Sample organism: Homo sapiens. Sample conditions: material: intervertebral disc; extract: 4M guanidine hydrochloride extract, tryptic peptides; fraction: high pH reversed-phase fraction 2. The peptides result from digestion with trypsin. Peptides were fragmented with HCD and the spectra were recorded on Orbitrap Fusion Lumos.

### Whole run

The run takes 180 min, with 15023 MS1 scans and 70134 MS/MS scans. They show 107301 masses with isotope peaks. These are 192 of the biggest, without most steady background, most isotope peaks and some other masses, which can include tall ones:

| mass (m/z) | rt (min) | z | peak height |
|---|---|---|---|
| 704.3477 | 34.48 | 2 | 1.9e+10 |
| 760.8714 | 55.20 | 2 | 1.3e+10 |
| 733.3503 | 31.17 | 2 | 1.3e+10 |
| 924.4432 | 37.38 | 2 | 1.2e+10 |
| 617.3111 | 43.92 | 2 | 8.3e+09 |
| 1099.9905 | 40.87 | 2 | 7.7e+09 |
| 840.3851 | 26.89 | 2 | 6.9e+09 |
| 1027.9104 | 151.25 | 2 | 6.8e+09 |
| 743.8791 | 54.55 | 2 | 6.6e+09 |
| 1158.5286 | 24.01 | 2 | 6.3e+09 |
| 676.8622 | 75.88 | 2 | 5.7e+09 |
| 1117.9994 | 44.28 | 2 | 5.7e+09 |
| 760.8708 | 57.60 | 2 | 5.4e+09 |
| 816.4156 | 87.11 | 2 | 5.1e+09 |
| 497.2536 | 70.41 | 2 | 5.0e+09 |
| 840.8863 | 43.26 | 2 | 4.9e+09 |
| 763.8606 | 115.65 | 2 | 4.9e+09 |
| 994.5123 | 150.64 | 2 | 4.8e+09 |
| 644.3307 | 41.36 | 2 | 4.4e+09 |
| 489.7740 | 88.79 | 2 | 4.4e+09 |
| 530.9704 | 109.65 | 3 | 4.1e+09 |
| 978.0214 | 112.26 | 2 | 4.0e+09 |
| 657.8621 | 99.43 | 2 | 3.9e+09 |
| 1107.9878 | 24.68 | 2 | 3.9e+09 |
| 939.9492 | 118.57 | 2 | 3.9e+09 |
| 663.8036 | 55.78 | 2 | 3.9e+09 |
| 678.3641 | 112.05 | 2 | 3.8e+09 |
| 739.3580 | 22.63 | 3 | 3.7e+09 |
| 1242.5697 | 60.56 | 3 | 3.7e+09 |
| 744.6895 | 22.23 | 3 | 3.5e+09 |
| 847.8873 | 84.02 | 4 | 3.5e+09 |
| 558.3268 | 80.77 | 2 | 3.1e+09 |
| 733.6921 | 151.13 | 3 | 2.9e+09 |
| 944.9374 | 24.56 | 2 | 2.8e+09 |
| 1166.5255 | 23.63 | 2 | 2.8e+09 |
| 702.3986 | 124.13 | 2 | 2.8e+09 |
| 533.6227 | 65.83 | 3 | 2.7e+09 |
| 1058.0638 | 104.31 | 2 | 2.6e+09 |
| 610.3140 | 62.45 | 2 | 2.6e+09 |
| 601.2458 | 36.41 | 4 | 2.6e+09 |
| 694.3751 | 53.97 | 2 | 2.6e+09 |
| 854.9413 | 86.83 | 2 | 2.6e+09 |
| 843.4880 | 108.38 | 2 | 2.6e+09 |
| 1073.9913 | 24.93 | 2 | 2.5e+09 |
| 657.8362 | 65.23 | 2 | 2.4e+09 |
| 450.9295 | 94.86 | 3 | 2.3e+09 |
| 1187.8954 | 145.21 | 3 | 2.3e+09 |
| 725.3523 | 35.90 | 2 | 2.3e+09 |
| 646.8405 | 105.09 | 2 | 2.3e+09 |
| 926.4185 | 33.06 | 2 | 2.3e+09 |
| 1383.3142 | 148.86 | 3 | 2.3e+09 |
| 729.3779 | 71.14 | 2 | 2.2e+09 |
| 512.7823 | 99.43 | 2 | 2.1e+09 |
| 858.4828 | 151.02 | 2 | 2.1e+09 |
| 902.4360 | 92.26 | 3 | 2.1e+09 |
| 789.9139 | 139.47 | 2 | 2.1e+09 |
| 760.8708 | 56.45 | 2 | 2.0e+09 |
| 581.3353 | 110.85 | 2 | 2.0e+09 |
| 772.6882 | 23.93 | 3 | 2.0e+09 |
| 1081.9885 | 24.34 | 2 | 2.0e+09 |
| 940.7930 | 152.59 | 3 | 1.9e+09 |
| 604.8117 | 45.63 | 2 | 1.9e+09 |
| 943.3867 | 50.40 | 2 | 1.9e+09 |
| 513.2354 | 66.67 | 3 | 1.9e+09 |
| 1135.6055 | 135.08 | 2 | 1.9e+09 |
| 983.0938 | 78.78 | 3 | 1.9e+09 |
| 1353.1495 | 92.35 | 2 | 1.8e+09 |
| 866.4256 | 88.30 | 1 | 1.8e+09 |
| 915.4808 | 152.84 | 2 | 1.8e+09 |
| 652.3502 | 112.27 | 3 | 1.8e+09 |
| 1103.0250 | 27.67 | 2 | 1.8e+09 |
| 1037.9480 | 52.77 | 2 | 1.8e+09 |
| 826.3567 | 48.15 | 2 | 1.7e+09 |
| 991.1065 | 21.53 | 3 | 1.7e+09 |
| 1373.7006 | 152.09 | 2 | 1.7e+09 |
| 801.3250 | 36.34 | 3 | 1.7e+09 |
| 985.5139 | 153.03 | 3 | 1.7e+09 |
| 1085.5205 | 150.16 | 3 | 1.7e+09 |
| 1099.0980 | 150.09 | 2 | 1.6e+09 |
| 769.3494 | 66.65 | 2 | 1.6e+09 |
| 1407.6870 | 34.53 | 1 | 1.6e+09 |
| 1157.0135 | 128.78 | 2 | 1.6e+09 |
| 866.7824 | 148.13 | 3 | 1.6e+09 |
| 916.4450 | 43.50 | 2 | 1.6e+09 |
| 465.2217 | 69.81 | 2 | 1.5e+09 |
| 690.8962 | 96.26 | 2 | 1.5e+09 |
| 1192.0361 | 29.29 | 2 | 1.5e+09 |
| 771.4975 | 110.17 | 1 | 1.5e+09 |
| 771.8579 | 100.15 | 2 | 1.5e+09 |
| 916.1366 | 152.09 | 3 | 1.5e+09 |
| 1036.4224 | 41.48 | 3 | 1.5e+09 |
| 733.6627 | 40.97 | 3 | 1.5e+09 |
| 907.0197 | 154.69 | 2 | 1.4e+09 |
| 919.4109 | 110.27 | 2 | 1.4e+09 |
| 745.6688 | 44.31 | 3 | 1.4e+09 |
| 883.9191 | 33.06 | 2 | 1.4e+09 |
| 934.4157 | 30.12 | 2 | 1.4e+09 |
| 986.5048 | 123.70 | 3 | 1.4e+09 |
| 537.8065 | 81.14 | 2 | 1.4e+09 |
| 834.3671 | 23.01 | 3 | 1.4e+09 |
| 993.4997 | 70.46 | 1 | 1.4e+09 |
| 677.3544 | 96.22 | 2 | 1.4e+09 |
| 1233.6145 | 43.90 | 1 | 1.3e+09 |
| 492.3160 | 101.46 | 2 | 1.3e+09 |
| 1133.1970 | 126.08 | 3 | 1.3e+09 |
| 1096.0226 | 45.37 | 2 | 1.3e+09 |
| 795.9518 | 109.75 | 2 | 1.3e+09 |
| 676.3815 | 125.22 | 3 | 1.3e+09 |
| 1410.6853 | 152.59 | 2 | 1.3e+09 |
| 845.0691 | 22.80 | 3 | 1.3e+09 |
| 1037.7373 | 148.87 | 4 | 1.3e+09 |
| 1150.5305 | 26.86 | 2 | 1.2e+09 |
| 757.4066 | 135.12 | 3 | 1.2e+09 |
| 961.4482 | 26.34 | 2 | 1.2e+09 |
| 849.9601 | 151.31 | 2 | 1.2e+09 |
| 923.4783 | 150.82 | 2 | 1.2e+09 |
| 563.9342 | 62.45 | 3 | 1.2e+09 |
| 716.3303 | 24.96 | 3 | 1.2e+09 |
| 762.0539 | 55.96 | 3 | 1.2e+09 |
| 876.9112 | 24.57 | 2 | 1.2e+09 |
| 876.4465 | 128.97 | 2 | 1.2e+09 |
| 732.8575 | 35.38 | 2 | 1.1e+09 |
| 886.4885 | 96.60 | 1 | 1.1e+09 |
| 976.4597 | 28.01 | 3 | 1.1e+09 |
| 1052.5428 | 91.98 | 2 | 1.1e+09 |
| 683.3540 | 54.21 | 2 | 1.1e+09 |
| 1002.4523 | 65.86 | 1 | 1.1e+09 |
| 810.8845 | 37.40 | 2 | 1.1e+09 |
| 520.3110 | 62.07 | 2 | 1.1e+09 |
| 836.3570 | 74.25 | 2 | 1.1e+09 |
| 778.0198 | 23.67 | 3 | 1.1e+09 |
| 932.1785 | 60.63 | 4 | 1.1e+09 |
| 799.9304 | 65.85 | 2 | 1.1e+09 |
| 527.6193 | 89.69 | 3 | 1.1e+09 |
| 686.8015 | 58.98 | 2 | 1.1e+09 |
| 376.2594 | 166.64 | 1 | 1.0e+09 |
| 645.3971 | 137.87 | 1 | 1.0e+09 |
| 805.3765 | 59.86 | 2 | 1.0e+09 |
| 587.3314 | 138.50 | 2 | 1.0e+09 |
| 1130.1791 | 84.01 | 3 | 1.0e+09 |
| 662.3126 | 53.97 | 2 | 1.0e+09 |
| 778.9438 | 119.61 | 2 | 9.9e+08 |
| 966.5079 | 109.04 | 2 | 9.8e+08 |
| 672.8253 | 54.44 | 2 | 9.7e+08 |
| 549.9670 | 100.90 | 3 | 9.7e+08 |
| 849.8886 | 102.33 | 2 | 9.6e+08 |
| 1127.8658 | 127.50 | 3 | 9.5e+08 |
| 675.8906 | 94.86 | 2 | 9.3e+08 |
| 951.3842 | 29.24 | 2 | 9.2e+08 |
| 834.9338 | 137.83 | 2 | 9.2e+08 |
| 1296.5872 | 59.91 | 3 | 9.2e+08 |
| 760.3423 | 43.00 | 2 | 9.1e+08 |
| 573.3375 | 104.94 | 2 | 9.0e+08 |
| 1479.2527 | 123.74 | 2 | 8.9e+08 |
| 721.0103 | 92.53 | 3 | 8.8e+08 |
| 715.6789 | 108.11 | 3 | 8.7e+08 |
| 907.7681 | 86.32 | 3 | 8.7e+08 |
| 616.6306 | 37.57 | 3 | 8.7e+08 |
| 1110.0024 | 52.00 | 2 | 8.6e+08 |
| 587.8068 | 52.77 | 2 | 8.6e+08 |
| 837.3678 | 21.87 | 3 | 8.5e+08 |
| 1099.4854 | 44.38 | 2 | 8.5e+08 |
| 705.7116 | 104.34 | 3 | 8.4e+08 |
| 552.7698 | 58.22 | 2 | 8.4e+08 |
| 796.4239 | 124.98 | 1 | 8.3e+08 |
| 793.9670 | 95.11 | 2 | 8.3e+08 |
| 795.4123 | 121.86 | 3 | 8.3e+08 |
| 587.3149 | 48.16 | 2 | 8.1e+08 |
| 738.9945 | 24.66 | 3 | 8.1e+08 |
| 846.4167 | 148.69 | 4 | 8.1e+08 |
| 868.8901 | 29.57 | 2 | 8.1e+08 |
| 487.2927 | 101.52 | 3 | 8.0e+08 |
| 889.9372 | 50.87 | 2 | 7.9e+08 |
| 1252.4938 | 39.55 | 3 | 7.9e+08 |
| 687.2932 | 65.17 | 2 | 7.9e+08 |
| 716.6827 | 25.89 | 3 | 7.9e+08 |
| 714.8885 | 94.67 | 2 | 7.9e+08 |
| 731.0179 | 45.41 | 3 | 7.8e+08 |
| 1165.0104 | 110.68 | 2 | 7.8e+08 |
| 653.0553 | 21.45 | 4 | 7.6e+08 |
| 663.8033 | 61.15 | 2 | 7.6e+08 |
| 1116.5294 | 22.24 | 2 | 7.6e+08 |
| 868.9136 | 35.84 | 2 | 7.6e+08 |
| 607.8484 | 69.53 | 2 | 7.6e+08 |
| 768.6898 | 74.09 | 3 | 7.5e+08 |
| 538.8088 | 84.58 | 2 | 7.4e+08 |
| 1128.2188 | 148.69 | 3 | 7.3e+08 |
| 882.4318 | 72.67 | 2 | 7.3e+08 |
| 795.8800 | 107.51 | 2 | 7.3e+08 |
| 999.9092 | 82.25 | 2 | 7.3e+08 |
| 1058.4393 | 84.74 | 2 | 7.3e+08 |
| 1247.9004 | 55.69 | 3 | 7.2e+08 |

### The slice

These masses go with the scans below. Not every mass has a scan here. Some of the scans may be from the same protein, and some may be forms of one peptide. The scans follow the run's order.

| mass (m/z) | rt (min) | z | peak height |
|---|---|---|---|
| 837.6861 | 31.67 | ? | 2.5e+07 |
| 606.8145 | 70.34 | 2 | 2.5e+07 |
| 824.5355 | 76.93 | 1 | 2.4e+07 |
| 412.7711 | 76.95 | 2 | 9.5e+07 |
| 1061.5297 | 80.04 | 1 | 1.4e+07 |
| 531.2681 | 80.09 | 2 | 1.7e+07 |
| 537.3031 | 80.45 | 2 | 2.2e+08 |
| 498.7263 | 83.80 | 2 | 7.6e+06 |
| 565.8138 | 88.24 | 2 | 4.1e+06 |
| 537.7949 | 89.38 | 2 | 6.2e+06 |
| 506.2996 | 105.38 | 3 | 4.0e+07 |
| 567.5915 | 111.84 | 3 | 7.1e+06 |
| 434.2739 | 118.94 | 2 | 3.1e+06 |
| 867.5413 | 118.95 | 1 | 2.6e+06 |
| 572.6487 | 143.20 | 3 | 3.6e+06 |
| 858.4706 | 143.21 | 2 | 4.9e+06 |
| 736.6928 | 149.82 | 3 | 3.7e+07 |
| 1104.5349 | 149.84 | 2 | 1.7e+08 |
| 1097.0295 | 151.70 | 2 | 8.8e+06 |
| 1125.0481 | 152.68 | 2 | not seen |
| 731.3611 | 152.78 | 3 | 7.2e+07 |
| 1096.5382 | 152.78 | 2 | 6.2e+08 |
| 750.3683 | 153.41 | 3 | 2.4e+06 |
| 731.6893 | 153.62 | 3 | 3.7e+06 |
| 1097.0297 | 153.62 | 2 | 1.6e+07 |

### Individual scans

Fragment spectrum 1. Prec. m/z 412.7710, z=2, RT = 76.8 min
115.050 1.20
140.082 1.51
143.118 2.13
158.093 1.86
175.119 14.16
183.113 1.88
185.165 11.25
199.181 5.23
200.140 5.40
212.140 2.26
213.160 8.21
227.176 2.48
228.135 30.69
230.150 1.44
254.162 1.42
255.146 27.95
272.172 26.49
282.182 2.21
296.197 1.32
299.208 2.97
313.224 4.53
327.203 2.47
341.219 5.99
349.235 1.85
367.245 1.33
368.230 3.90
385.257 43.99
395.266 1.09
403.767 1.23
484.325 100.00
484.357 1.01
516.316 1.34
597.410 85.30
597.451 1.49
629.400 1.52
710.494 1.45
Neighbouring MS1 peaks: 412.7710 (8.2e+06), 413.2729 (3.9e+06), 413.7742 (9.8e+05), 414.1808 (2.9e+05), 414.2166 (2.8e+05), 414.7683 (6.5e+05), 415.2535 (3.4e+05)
Ions assigned: 175.119 y1, 272.172 y2, 385.257 y3, 484.325 y4, 597.410 y5, 299.208 y5^2, 710.494 y6, 115.050 b2, 228.135 b3, 341.219 b4, 158.093 y1-17, 254.162 y2-18, 255.146 y2-17, 367.245 y3-18, 368.230 y3-17, 200.140 a3, 313.224 a4, 403.767 p-18^2, 185.165 internal LV-28, 199.181 internal IL-28, 213.160 internal LV, 227.176 internal IL
Candidate sequences:
* GGILVIPR, 99%
From: C-type lectin domain family 3 member A (CLEC3A, O75596)

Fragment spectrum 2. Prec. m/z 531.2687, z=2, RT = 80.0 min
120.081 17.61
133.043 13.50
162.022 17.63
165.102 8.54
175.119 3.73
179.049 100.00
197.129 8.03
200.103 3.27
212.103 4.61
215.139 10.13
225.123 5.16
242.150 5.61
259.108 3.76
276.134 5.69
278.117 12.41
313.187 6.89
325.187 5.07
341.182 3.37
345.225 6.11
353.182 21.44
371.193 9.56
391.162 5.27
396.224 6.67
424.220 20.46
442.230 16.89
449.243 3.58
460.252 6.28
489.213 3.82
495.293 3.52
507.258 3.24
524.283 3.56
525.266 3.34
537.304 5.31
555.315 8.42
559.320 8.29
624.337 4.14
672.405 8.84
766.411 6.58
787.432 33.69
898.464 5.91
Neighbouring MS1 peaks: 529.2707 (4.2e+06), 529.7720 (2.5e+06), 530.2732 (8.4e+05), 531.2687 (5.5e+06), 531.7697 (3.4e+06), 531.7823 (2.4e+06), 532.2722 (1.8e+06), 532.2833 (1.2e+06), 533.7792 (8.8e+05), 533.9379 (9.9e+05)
Ions assigned: 179.049 y1, 278.117 y2, 371.193 b3, 442.230 b4, 555.315 b5, 489.213 y4-18, 225.123 b2-18, 353.182 b3-18, 424.220 b4-18, 537.304 b5-18, 766.411 b7-18, 215.139 a2, 200.103 internal QA, 242.150 internal IQ, 313.187 internal IQA, 133.043 Imm-C(cam)
Candidate sequences:
* EIQALQTVC[Carbamidomethyl], 99%
From: C-type lectin domain family 3 member A (CLEC3A, O75596)

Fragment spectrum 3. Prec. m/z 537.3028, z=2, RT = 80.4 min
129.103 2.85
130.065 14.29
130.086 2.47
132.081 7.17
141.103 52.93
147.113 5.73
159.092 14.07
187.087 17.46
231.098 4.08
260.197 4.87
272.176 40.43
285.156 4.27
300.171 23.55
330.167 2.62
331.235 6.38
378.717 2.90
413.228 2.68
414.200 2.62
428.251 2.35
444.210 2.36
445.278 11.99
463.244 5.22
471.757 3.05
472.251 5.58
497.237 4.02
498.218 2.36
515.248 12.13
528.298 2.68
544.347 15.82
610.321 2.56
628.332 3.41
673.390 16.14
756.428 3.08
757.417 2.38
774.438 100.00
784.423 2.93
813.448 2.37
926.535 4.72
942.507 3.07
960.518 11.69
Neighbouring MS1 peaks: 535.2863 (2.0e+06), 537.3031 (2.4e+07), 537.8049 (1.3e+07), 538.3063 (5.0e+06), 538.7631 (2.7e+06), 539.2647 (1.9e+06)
Ions assigned: 147.113 y1, 260.197 y2, 331.235 y3, 445.278 y4, 544.347 y5, 673.390 y6, 774.438 y7, 960.518 y8, 300.171 b2, 129.103 y1-18, 130.086 y1-17, 428.251 y4-17, 756.428 y7-18, 757.417 y7-17, 378.717 y7-18^2, 942.507 y8-18, 471.757 y8-18^2, 472.251 y8-17^2, 272.176 a2, 528.298 p-18^2, 231.098 internal TE, 285.156 internal VNA, 330.167 internal TEV, 414.200 internal EVNA, 444.210 internal TEVN, 159.092 Imm-W
Candidate sequences:
* LWTEVNALK, 99%
From: C-type lectin domain family 3 member A (CLEC3A, O75596)

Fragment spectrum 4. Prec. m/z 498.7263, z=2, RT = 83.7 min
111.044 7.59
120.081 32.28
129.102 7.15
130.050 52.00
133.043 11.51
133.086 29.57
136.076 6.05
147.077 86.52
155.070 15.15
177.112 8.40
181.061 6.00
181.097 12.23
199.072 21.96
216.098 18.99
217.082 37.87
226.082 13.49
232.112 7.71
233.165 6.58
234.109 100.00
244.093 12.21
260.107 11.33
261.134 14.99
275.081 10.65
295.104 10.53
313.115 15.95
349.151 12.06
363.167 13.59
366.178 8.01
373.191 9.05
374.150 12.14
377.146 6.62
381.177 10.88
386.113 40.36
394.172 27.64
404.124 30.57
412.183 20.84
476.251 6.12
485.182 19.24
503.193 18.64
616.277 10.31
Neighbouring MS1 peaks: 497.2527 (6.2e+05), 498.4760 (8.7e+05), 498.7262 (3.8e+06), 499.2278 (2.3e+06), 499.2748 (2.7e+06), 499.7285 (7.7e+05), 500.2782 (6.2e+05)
Ions assigned: 147.077 y1, 234.109 y2, 381.177 y3, 244.093 b2, 404.124 b3, 503.193 b4, 616.277 b5, 130.050 y1-17, 217.082 y2-17, 363.167 y3-18, 476.251 y4-18, 226.082 b2-18, 386.113 b3-18, 485.182 b4-18, 216.098 a2, 232.112 internal C[Carbamidomethyl]V-28, 260.107 internal C[Carbamidomethyl]V, 275.081 internal NC[Carbamidomethyl], 373.191 internal C[Carbamidomethyl]VL, 374.150 internal NC[Carbamidomethyl]V, 120.081 Imm-F, 133.043 Imm-C(cam)
Candidate sequences:
* ENC[Carbamidomethyl]VLFSQ, 99%
From: C-type lectin domain family 3 member A (CLEC3A, O75596)

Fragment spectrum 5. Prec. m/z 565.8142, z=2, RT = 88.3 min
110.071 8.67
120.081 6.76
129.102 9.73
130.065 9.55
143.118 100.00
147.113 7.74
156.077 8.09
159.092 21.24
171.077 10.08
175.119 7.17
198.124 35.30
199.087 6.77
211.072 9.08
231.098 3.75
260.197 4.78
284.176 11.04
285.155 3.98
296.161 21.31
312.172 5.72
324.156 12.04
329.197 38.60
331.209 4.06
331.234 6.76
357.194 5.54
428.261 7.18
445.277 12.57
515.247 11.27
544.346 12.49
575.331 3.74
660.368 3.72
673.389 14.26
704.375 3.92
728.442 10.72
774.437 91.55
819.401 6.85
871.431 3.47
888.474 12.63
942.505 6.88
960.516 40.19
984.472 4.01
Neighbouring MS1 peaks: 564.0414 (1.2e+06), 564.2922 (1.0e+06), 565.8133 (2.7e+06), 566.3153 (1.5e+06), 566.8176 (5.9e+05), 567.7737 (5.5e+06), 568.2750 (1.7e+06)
Compared with scan 3, this peptide measures about 57.02 Da heavier. Recurring here: that scan's y1, y2, y3, y4, y5, y6, y7 and y8. Moved by the same mass: scan 3's b2 to 357.194.
Ions assigned: 147.113 y1, 260.197 y2, 331.234 y3, 445.277 y4, 544.346 y5, 673.389 y6, 774.437 y7, 960.516 y8, 357.194 b2, 871.431 b7, 129.102 y1-18, 942.505 y8-18, 143.118 a1, 329.197 a2, 231.098 internal TE, 285.155 internal VNA, 159.092 Imm-W
Candidate sequences:
* [Carbamidomethyl]-LWTEVNALK, 85%
From: C-type lectin domain family 3 member A (CLEC3A, O75596)

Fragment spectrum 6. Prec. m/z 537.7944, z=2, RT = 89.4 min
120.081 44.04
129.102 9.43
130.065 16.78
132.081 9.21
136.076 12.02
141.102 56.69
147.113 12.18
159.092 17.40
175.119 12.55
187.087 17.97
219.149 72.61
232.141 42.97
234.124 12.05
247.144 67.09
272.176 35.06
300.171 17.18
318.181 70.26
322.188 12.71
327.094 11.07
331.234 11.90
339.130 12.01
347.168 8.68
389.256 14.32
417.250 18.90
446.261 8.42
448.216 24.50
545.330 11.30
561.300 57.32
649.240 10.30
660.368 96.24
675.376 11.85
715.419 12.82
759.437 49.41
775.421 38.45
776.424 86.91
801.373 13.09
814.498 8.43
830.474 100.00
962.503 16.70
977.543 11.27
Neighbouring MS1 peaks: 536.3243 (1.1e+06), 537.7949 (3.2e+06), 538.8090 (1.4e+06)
Against scan 3, this peptide measures about 0.98 Da heavier. Recurring here: that scan's b2, y1 and y3. Shifted by that mass: that scan's y4 to 446.261, y5 to 545.330, y7 to 775.421.
Ions assigned: 147.113 y1, 331.234 y3, 446.261 y4, 545.330 y5, 775.421 y7, 300.171 b2, 129.102 y1-18, 272.176 a2, 159.092 Imm-W
Candidate sequences:
* LWTEVN[Deamidated]ALK, 85%
From: C-type lectin domain family 3 member A (CLEC3A, O75596)

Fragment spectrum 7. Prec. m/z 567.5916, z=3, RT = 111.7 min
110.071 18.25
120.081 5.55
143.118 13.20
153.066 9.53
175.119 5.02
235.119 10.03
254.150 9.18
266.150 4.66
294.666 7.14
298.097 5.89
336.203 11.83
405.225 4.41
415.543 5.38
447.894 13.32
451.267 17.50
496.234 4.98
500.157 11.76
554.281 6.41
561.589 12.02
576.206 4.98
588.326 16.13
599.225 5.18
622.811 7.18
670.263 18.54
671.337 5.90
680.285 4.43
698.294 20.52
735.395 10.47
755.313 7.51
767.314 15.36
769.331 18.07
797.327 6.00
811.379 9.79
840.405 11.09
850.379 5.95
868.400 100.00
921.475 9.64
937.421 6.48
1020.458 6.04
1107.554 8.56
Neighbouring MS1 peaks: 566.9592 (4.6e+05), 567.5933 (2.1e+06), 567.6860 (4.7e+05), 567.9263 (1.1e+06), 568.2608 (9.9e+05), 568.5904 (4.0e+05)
Ions assigned: 175.119 y1, 451.267 y3, 588.326 y4, 294.666 y4^2, 735.395 y5, 921.475 y6, 1107.554 y7, 554.281 y7^2, 622.811 y8^2, 671.337 y9^2, 447.894 y9^3, 576.206 b5-18, 561.589 p-18^3, 110.071 Imm-H, 120.081 Imm-F
Candidate sequences:
* EDDPHWWFHYLR, 99%
From: Fibromodulin (FMOD, Q06828)

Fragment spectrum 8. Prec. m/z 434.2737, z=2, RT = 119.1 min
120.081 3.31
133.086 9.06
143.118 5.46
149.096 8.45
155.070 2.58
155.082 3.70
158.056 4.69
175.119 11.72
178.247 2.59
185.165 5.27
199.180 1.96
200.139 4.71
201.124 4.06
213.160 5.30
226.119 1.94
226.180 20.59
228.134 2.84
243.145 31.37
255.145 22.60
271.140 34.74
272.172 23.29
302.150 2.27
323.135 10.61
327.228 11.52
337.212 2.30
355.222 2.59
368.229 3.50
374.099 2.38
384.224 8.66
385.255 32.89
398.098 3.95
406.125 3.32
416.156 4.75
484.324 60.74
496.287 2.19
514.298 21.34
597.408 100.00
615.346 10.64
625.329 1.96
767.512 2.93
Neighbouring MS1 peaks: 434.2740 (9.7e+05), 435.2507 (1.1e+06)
Against scan 1, this peptide measures about 43.01 Da heavier. Shared peaks include that scan's y1, y2, y3, y4 and y5. Moved by the same mass: scan 1's b2 to 158.056, b3 to 271.140, b4 to 384.224.
Ions assigned: 175.119 y1, 272.172 y2, 385.255 y3, 484.324 y4, 597.408 y5, 767.512 y7, 158.056 b2, 271.140 b3, 384.224 b4, 255.145 y2-17, 368.229 y3-17, 243.145 a3, 185.165 internal LV-28, 213.160 internal LV
Candidate sequences:
* [Carbamyl]-GGILVIPR, 85%
From: C-type lectin domain family 3 member A (CLEC3A, O75596)

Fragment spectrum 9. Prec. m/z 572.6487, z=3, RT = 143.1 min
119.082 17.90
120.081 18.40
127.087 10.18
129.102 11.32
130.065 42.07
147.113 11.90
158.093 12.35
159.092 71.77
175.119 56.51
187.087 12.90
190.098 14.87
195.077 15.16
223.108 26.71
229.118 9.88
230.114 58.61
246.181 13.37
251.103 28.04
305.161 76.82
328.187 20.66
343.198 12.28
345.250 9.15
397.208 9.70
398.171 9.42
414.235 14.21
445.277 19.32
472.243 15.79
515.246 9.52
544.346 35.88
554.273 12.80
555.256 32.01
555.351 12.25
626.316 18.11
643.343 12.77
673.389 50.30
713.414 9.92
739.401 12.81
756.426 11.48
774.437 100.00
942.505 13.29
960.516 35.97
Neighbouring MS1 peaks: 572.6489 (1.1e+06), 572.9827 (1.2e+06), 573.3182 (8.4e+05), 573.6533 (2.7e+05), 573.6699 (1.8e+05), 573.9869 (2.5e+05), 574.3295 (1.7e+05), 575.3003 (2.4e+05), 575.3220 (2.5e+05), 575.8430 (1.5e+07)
Relative to scan 5, the neutral mass is about 585.31 Da heavier. Recurring here: scan 5's y1, y4, y5, y6, y7 and y8. Moved by the same mass: scan 5's b2 to 942.505 (b7 here).
Ions assigned: 147.113 y1, 445.277 y4, 544.346 y5, 673.389 y6, 774.437 y7, 960.516 y8, 230.114 b2, 343.198 b3, 472.243 b4, 643.343 b5, 756.426 b6, 942.505 b7, 129.102 y1-18, 626.316 b5-17, 739.401 b6-17, 229.118 internal EV, 414.235 internal IEK[Carbamyl], 159.092 Imm-W
Candidate sequences:
* TQIEK[Carbamyl]LWTEVNALK, 90%
From: C-type lectin domain family 3 member A (CLEC3A, O75596)

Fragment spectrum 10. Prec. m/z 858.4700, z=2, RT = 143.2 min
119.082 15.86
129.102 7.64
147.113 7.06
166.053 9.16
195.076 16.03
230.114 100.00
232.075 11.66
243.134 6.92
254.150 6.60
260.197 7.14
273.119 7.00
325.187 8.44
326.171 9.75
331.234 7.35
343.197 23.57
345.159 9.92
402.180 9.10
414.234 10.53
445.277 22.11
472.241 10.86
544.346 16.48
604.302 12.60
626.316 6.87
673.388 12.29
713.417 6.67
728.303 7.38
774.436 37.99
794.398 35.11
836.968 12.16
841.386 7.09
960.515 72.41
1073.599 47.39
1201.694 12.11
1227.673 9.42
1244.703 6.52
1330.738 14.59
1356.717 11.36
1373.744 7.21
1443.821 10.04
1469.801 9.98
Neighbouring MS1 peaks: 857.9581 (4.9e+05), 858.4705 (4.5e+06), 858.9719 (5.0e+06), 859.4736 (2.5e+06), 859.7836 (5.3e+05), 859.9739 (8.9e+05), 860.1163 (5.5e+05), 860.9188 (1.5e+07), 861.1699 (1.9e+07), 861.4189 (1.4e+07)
Same neutral mass as scan 9, at another charge and at about the same time. Shared peaks include that scan's b3, b4, y1, y4, y5, y6, y7 and y8.
Ions assigned: 147.113 y1, 260.197 y2, 331.234 y3, 445.277 y4, 544.346 y5, 673.388 y6, 774.436 y7, 960.515 y8, 1073.599 y9, 1244.703 y10, 1373.744 y11, 230.114 b2, 343.197 b3, 472.241 b4, 129.102 y1-18, 1227.673 y10-17, 1356.717 y11-17, 1469.801 y12-17, 325.187 b3-18, 326.171 b3-17, 626.316 b5-17, 243.134 internal IE, 414.234 internal IEK[Carbamyl]
Candidate sequences:
* TQIEK[Carbamyl]LWTEVNALK, 90%
From: C-type lectin domain family 3 member A (CLEC3A, O75596)

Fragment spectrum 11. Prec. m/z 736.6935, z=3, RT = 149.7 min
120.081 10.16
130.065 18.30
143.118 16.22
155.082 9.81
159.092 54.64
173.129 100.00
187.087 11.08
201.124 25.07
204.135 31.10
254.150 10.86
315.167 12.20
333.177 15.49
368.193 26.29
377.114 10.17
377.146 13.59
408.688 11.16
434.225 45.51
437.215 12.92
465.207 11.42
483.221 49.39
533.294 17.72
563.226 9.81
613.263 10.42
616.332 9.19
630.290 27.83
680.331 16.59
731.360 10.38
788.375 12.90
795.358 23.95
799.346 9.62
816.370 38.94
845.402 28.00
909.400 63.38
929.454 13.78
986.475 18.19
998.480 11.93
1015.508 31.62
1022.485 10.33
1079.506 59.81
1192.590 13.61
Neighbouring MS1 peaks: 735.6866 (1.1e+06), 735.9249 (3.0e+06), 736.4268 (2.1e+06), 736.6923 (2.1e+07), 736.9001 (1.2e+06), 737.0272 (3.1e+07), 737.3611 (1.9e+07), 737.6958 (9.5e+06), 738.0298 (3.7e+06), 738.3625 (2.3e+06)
Ions assigned: 204.135 y2, 333.177 y3, 434.225 y4, 533.294 y5, 680.331 y6, 795.358 y7, 909.400 y8, 1022.485 y9, 1079.506 y10, 1192.590 y11, 201.124 b2, 315.167 y3-18, 616.332 y6-64, 731.360 y7-64, 845.402 y8-64, 1015.508 y10-64, 998.480 b9-18, 173.129 a2, 155.082 internal PG, 254.150 internal PGV, 368.193 internal PGVN, 377.114 internal NDM[Oxidation], 377.146 internal NDF, 483.221 internal PGVND, 563.226 internal NDFW, 630.290 internal PGVNDF, 120.081 Imm-F, 159.092 Imm-W
Candidate sequences:
* SLPGVNDFWLGINDM[Oxidation]VTEGK, 99%
From: C-type lectin domain family 3 member A (CLEC3A, O75596)

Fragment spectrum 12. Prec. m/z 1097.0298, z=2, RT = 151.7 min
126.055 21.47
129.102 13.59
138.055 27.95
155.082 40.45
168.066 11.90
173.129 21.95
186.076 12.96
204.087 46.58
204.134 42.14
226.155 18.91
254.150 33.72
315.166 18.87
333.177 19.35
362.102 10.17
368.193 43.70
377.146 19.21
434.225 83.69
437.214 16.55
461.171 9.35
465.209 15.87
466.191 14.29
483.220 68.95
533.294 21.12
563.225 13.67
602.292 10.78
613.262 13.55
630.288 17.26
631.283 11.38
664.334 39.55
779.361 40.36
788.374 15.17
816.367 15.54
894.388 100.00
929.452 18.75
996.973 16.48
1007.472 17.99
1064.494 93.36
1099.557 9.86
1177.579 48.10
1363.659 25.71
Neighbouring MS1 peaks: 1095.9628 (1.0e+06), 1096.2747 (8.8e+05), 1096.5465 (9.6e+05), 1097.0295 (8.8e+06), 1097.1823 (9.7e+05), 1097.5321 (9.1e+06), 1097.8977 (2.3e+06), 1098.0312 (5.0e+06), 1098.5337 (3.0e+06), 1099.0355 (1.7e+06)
Relative to scan 11, the neutral mass is about 15.01 Da lighter. The peaks in common include that scan's y2, y3, y4 and y5. Shifted by that mass: that scan's y8 to 894.388, y9 to 1007.472, y10 to 1064.494, y11 to 1177.579.
Ions assigned: 204.134 y2, 333.177 y3, 434.225 y4, 533.294 y5, 664.334 y6, 779.361 y7, 894.388 y8, 1007.472 y9, 1064.494 y10, 1177.579 y11, 1363.659 y12, 996.973 y18^2, 129.102 y1-18, 315.166 y3-18, 173.129 a2, 155.082 internal PG, 254.150 internal PGV, 362.102 internal N[Deamidated]DM, 368.193 internal PGVN, 377.146 internal NDF, 461.171 internal N[Deamidated]DMV, 483.220 internal PGVND, 563.225 internal NDFW, 630.288 internal PGVNDF
Candidate sequences:
* SLPGVNDFWLGIN[Deamidated]DMVTEGK, 99%
From: C-type lectin domain family 3 member A (CLEC3A, O75596)

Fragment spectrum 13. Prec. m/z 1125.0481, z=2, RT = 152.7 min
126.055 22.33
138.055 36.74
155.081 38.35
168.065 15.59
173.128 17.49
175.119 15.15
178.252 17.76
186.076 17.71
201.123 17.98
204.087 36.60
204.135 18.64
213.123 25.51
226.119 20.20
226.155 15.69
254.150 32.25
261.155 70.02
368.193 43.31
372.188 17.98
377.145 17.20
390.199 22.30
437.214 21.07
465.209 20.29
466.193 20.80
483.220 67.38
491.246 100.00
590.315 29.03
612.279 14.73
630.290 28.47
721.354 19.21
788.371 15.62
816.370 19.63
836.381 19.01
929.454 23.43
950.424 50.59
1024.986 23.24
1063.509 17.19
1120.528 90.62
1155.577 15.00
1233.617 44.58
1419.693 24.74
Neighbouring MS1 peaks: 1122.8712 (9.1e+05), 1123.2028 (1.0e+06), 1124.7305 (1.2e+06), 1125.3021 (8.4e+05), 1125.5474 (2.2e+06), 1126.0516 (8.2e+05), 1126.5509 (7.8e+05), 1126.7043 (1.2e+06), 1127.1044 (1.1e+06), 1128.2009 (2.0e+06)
Relative to scan 11, this peptide measures about 41.02 Da heavier. Shared peaks include scan 11's b2. Shifted by that mass: that scan's y6 to 721.354, y7 to 836.381, y8 to 950.424, y9 to 1063.509, y10 to 1120.528.
Ions assigned: 204.135 y1, 261.155 y2, 390.199 y3, 491.246 y4, 590.315 y5, 721.354 y6, 836.381 y7, 950.424 y8, 1063.509 y9, 1120.528 y10, 1233.617 y11, 1419.693 y12, 1024.986 y18^2, 201.123 b2, 372.188 y3-18, 173.128 a2, 155.081 internal PG, 254.150 internal PGV, 368.193 internal PGVN, 377.145 internal NDF, 483.220 internal PGVND, 630.290 internal PGVNDF
Candidate sequences:
* SLPGVNDFWLGINDMVTEGK[Carbamidomethyl], 60%
* SLPGVNDFWLGINDMVTE[Carbamidomethyl]GK, 15%
From: C-type lectin domain family 3 member A (CLEC3A, O75596), if the peptide is right

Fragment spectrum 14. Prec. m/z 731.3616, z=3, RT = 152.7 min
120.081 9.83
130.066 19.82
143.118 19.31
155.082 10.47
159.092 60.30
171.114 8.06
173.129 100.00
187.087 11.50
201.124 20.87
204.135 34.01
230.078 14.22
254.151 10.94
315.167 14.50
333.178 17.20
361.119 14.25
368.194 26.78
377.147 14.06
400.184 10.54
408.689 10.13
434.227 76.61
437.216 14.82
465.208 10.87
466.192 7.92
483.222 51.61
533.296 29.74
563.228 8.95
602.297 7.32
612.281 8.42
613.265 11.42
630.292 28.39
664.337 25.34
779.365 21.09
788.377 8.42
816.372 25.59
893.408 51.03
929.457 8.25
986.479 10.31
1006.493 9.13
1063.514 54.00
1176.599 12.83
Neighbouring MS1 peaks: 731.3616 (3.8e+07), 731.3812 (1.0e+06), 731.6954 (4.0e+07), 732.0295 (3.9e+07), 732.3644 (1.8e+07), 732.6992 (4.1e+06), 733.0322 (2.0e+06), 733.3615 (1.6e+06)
Relative to scan 12, the neutral mass is about 0.98 Da lighter. Recurring here: that scan's y2, y3, y4, y5, y6 and y7. Shifted by that mass: that scan's y8 to 893.408, y9 to 1006.493, y10 to 1063.514, y11 to 1176.599.
Ions assigned: 204.135 y2, 333.178 y3, 434.227 y4, 533.296 y5, 664.337 y6, 779.365 y7, 893.408 y8, 1006.493 y9, 1063.514 y10, 1176.599 y11, 201.124 b2, 315.167 y3-18, 173.129 a2, 143.118 internal LG-28, 155.082 internal PG, 171.114 internal LG, 230.078 internal ND, 254.151 internal PGV, 361.119 internal NDM, 368.194 internal PGVN, 377.147 internal NDF, 400.184 internal GIND, 483.222 internal PGVND, 563.228 internal NDFW, 630.292 internal PGVNDF, 120.081 Imm-F, 159.092 Imm-W
Candidate sequences:
* SLPGVNDFWLGINDMVTEGK, 99%
From: C-type lectin domain family 3 member A (CLEC3A, O75596)

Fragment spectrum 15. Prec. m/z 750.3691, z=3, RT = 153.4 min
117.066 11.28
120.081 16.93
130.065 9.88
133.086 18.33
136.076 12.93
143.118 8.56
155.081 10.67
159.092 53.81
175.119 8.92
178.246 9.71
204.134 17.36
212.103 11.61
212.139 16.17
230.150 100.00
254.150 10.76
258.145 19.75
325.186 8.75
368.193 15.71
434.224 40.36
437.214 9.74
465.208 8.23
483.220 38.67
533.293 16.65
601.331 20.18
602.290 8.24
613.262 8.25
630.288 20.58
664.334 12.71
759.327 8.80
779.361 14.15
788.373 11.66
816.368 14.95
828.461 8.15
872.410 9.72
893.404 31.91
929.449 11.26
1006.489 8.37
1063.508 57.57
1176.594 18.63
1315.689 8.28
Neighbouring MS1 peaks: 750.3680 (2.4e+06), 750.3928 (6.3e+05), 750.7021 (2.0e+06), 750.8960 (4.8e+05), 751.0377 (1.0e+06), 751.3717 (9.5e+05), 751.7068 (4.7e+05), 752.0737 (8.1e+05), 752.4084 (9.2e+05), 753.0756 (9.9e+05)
Against scan 14, the neutral mass is about 57.02 Da heavier. Shared peaks include scan 14's y4, y5, y6, y7, y8, y9, y10 and y11. Moved by the same mass: scan 14's b2 to 258.145.
Ions assigned: 204.134 y2, 434.224 y4, 533.293 y5, 664.334 y6, 779.361 y7, 893.404 y8, 1006.489 y9, 1063.508 y10, 1176.594 y11, 258.145 b2, 117.066 a1, 230.150 a2, 155.081 internal PG, 254.150 internal PGV, 368.193 internal PGVN, 483.220 internal PGVND, 630.288 internal PGVNDF, 120.081 Imm-F, 159.092 Imm-W
Candidate sequences:
* [Carbamidomethyl]-SLPGVNDFWLGINDMVTEGK, 70%
From: C-type lectin domain family 3 member A (CLEC3A, O75596), if the peptide is right

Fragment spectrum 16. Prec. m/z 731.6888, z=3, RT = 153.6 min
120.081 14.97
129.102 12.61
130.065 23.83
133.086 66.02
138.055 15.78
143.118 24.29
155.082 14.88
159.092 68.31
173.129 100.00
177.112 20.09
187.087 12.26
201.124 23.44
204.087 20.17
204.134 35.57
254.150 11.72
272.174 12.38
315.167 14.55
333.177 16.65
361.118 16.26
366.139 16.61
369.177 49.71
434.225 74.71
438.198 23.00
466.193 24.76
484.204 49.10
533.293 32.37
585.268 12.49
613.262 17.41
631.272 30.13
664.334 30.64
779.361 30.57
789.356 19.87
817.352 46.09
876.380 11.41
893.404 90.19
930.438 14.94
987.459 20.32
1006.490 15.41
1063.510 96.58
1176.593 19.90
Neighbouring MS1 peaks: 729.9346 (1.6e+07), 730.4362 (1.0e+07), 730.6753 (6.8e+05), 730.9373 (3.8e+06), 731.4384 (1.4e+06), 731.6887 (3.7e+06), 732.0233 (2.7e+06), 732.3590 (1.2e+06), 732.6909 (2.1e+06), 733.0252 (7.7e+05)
The same neutral mass as scan 12, at another charge, but 2 min later. A modification may sit on another residue here, which would move the fragments between the two sites. The peaks in common include scan 12's y2, y3, y4, y5, y6 and y7.
Ions assigned: 204.134 y2, 333.177 y3, 434.225 y4, 533.293 y5, 664.334 y6, 779.361 y7, 893.404 y8, 1006.490 y9, 1063.510 y10, 1176.593 y11, 201.124 b2, 129.102 y1-18, 315.167 y3-18, 876.380 y8-17, 438.198 y8-18^2, 173.129 a2, 155.082 internal PG, 254.150 internal PGV, 361.118 internal NDM, 369.177 internal PGVN[Deamidated], 484.204 internal PGVN[Deamidated]D, 631.272 internal PGVN[Deamidated]DF, 120.081 Imm-F, 159.092 Imm-W
Candidate sequences:
* SLPGVN[Deamidated]DFWLGINDMVTEGK, 90%
From: C-type lectin domain family 3 member A (CLEC3A, O75596)

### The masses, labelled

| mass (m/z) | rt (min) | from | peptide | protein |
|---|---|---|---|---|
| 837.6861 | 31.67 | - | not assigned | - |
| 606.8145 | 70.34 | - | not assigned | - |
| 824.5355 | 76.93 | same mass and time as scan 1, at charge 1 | GGILVIPR | CLEC3A |
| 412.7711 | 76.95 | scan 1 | GGILVIPR | CLEC3A |
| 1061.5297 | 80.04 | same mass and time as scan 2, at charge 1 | EIQALQTVC[Carbamidomethyl] | CLEC3A |
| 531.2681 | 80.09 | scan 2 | EIQALQTVC[Carbamidomethyl] | CLEC3A |
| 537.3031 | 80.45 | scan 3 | LWTEVNALK | CLEC3A |
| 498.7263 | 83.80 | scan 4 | ENC[Carbamidomethyl]VLFSQ | CLEC3A |
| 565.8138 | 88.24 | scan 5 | [Carbamidomethyl]-LWTEVNALK | CLEC3A |
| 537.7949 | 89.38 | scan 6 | LWTEVN[Deamidated]ALK | CLEC3A |
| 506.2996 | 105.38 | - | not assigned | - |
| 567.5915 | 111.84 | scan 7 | EDDPHWWFHYLR | FMOD |
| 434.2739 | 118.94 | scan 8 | [Carbamyl]-GGILVIPR | CLEC3A |
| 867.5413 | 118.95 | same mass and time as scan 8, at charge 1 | [Carbamyl]-GGILVIPR | CLEC3A |
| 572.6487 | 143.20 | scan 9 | TQIEK[Carbamyl]LWTEVNALK | CLEC3A |
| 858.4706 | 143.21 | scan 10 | TQIEK[Carbamyl]LWTEVNALK | CLEC3A |
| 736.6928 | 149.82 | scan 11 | SLPGVNDFWLGINDM[Oxidation]VTEGK | CLEC3A |
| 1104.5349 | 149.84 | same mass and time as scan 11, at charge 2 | SLPGVNDFWLGINDM[Oxidation]VTEGK | CLEC3A |
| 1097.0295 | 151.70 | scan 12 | SLPGVNDFWLGIN[Deamidated]DMVTEGK | CLEC3A |
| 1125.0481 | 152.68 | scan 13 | SLPGVNDFWLGINDMVTEGK[Carbamidomethyl] (uncertain) | CLEC3A, if the peptide is right |
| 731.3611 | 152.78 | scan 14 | SLPGVNDFWLGINDMVTEGK | CLEC3A |
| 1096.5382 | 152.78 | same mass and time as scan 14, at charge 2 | SLPGVNDFWLGINDMVTEGK | CLEC3A |
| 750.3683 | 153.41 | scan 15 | [Carbamidomethyl]-SLPGVNDFWLGINDMVTEGK (uncertain) | CLEC3A, if the peptide is right |
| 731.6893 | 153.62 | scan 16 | SLPGVN[Deamidated]DFWLGINDMVTEGK | CLEC3A |
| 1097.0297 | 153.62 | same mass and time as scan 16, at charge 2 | SLPGVN[Deamidated]DFWLGINDMVTEGK | CLEC3A |

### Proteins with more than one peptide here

- Scans 1, 2, 3, 4, 5, 6, 8, 9, 10, 11, 12, 14 and 16: 6 peptides of C-type lectin domain family 3 member A (CLEC3A, O75596). These scans cover residues 46-68, 99-106, 121-140 and 165-172 of its 197 residues. Scans 13 and 15 may belong here too.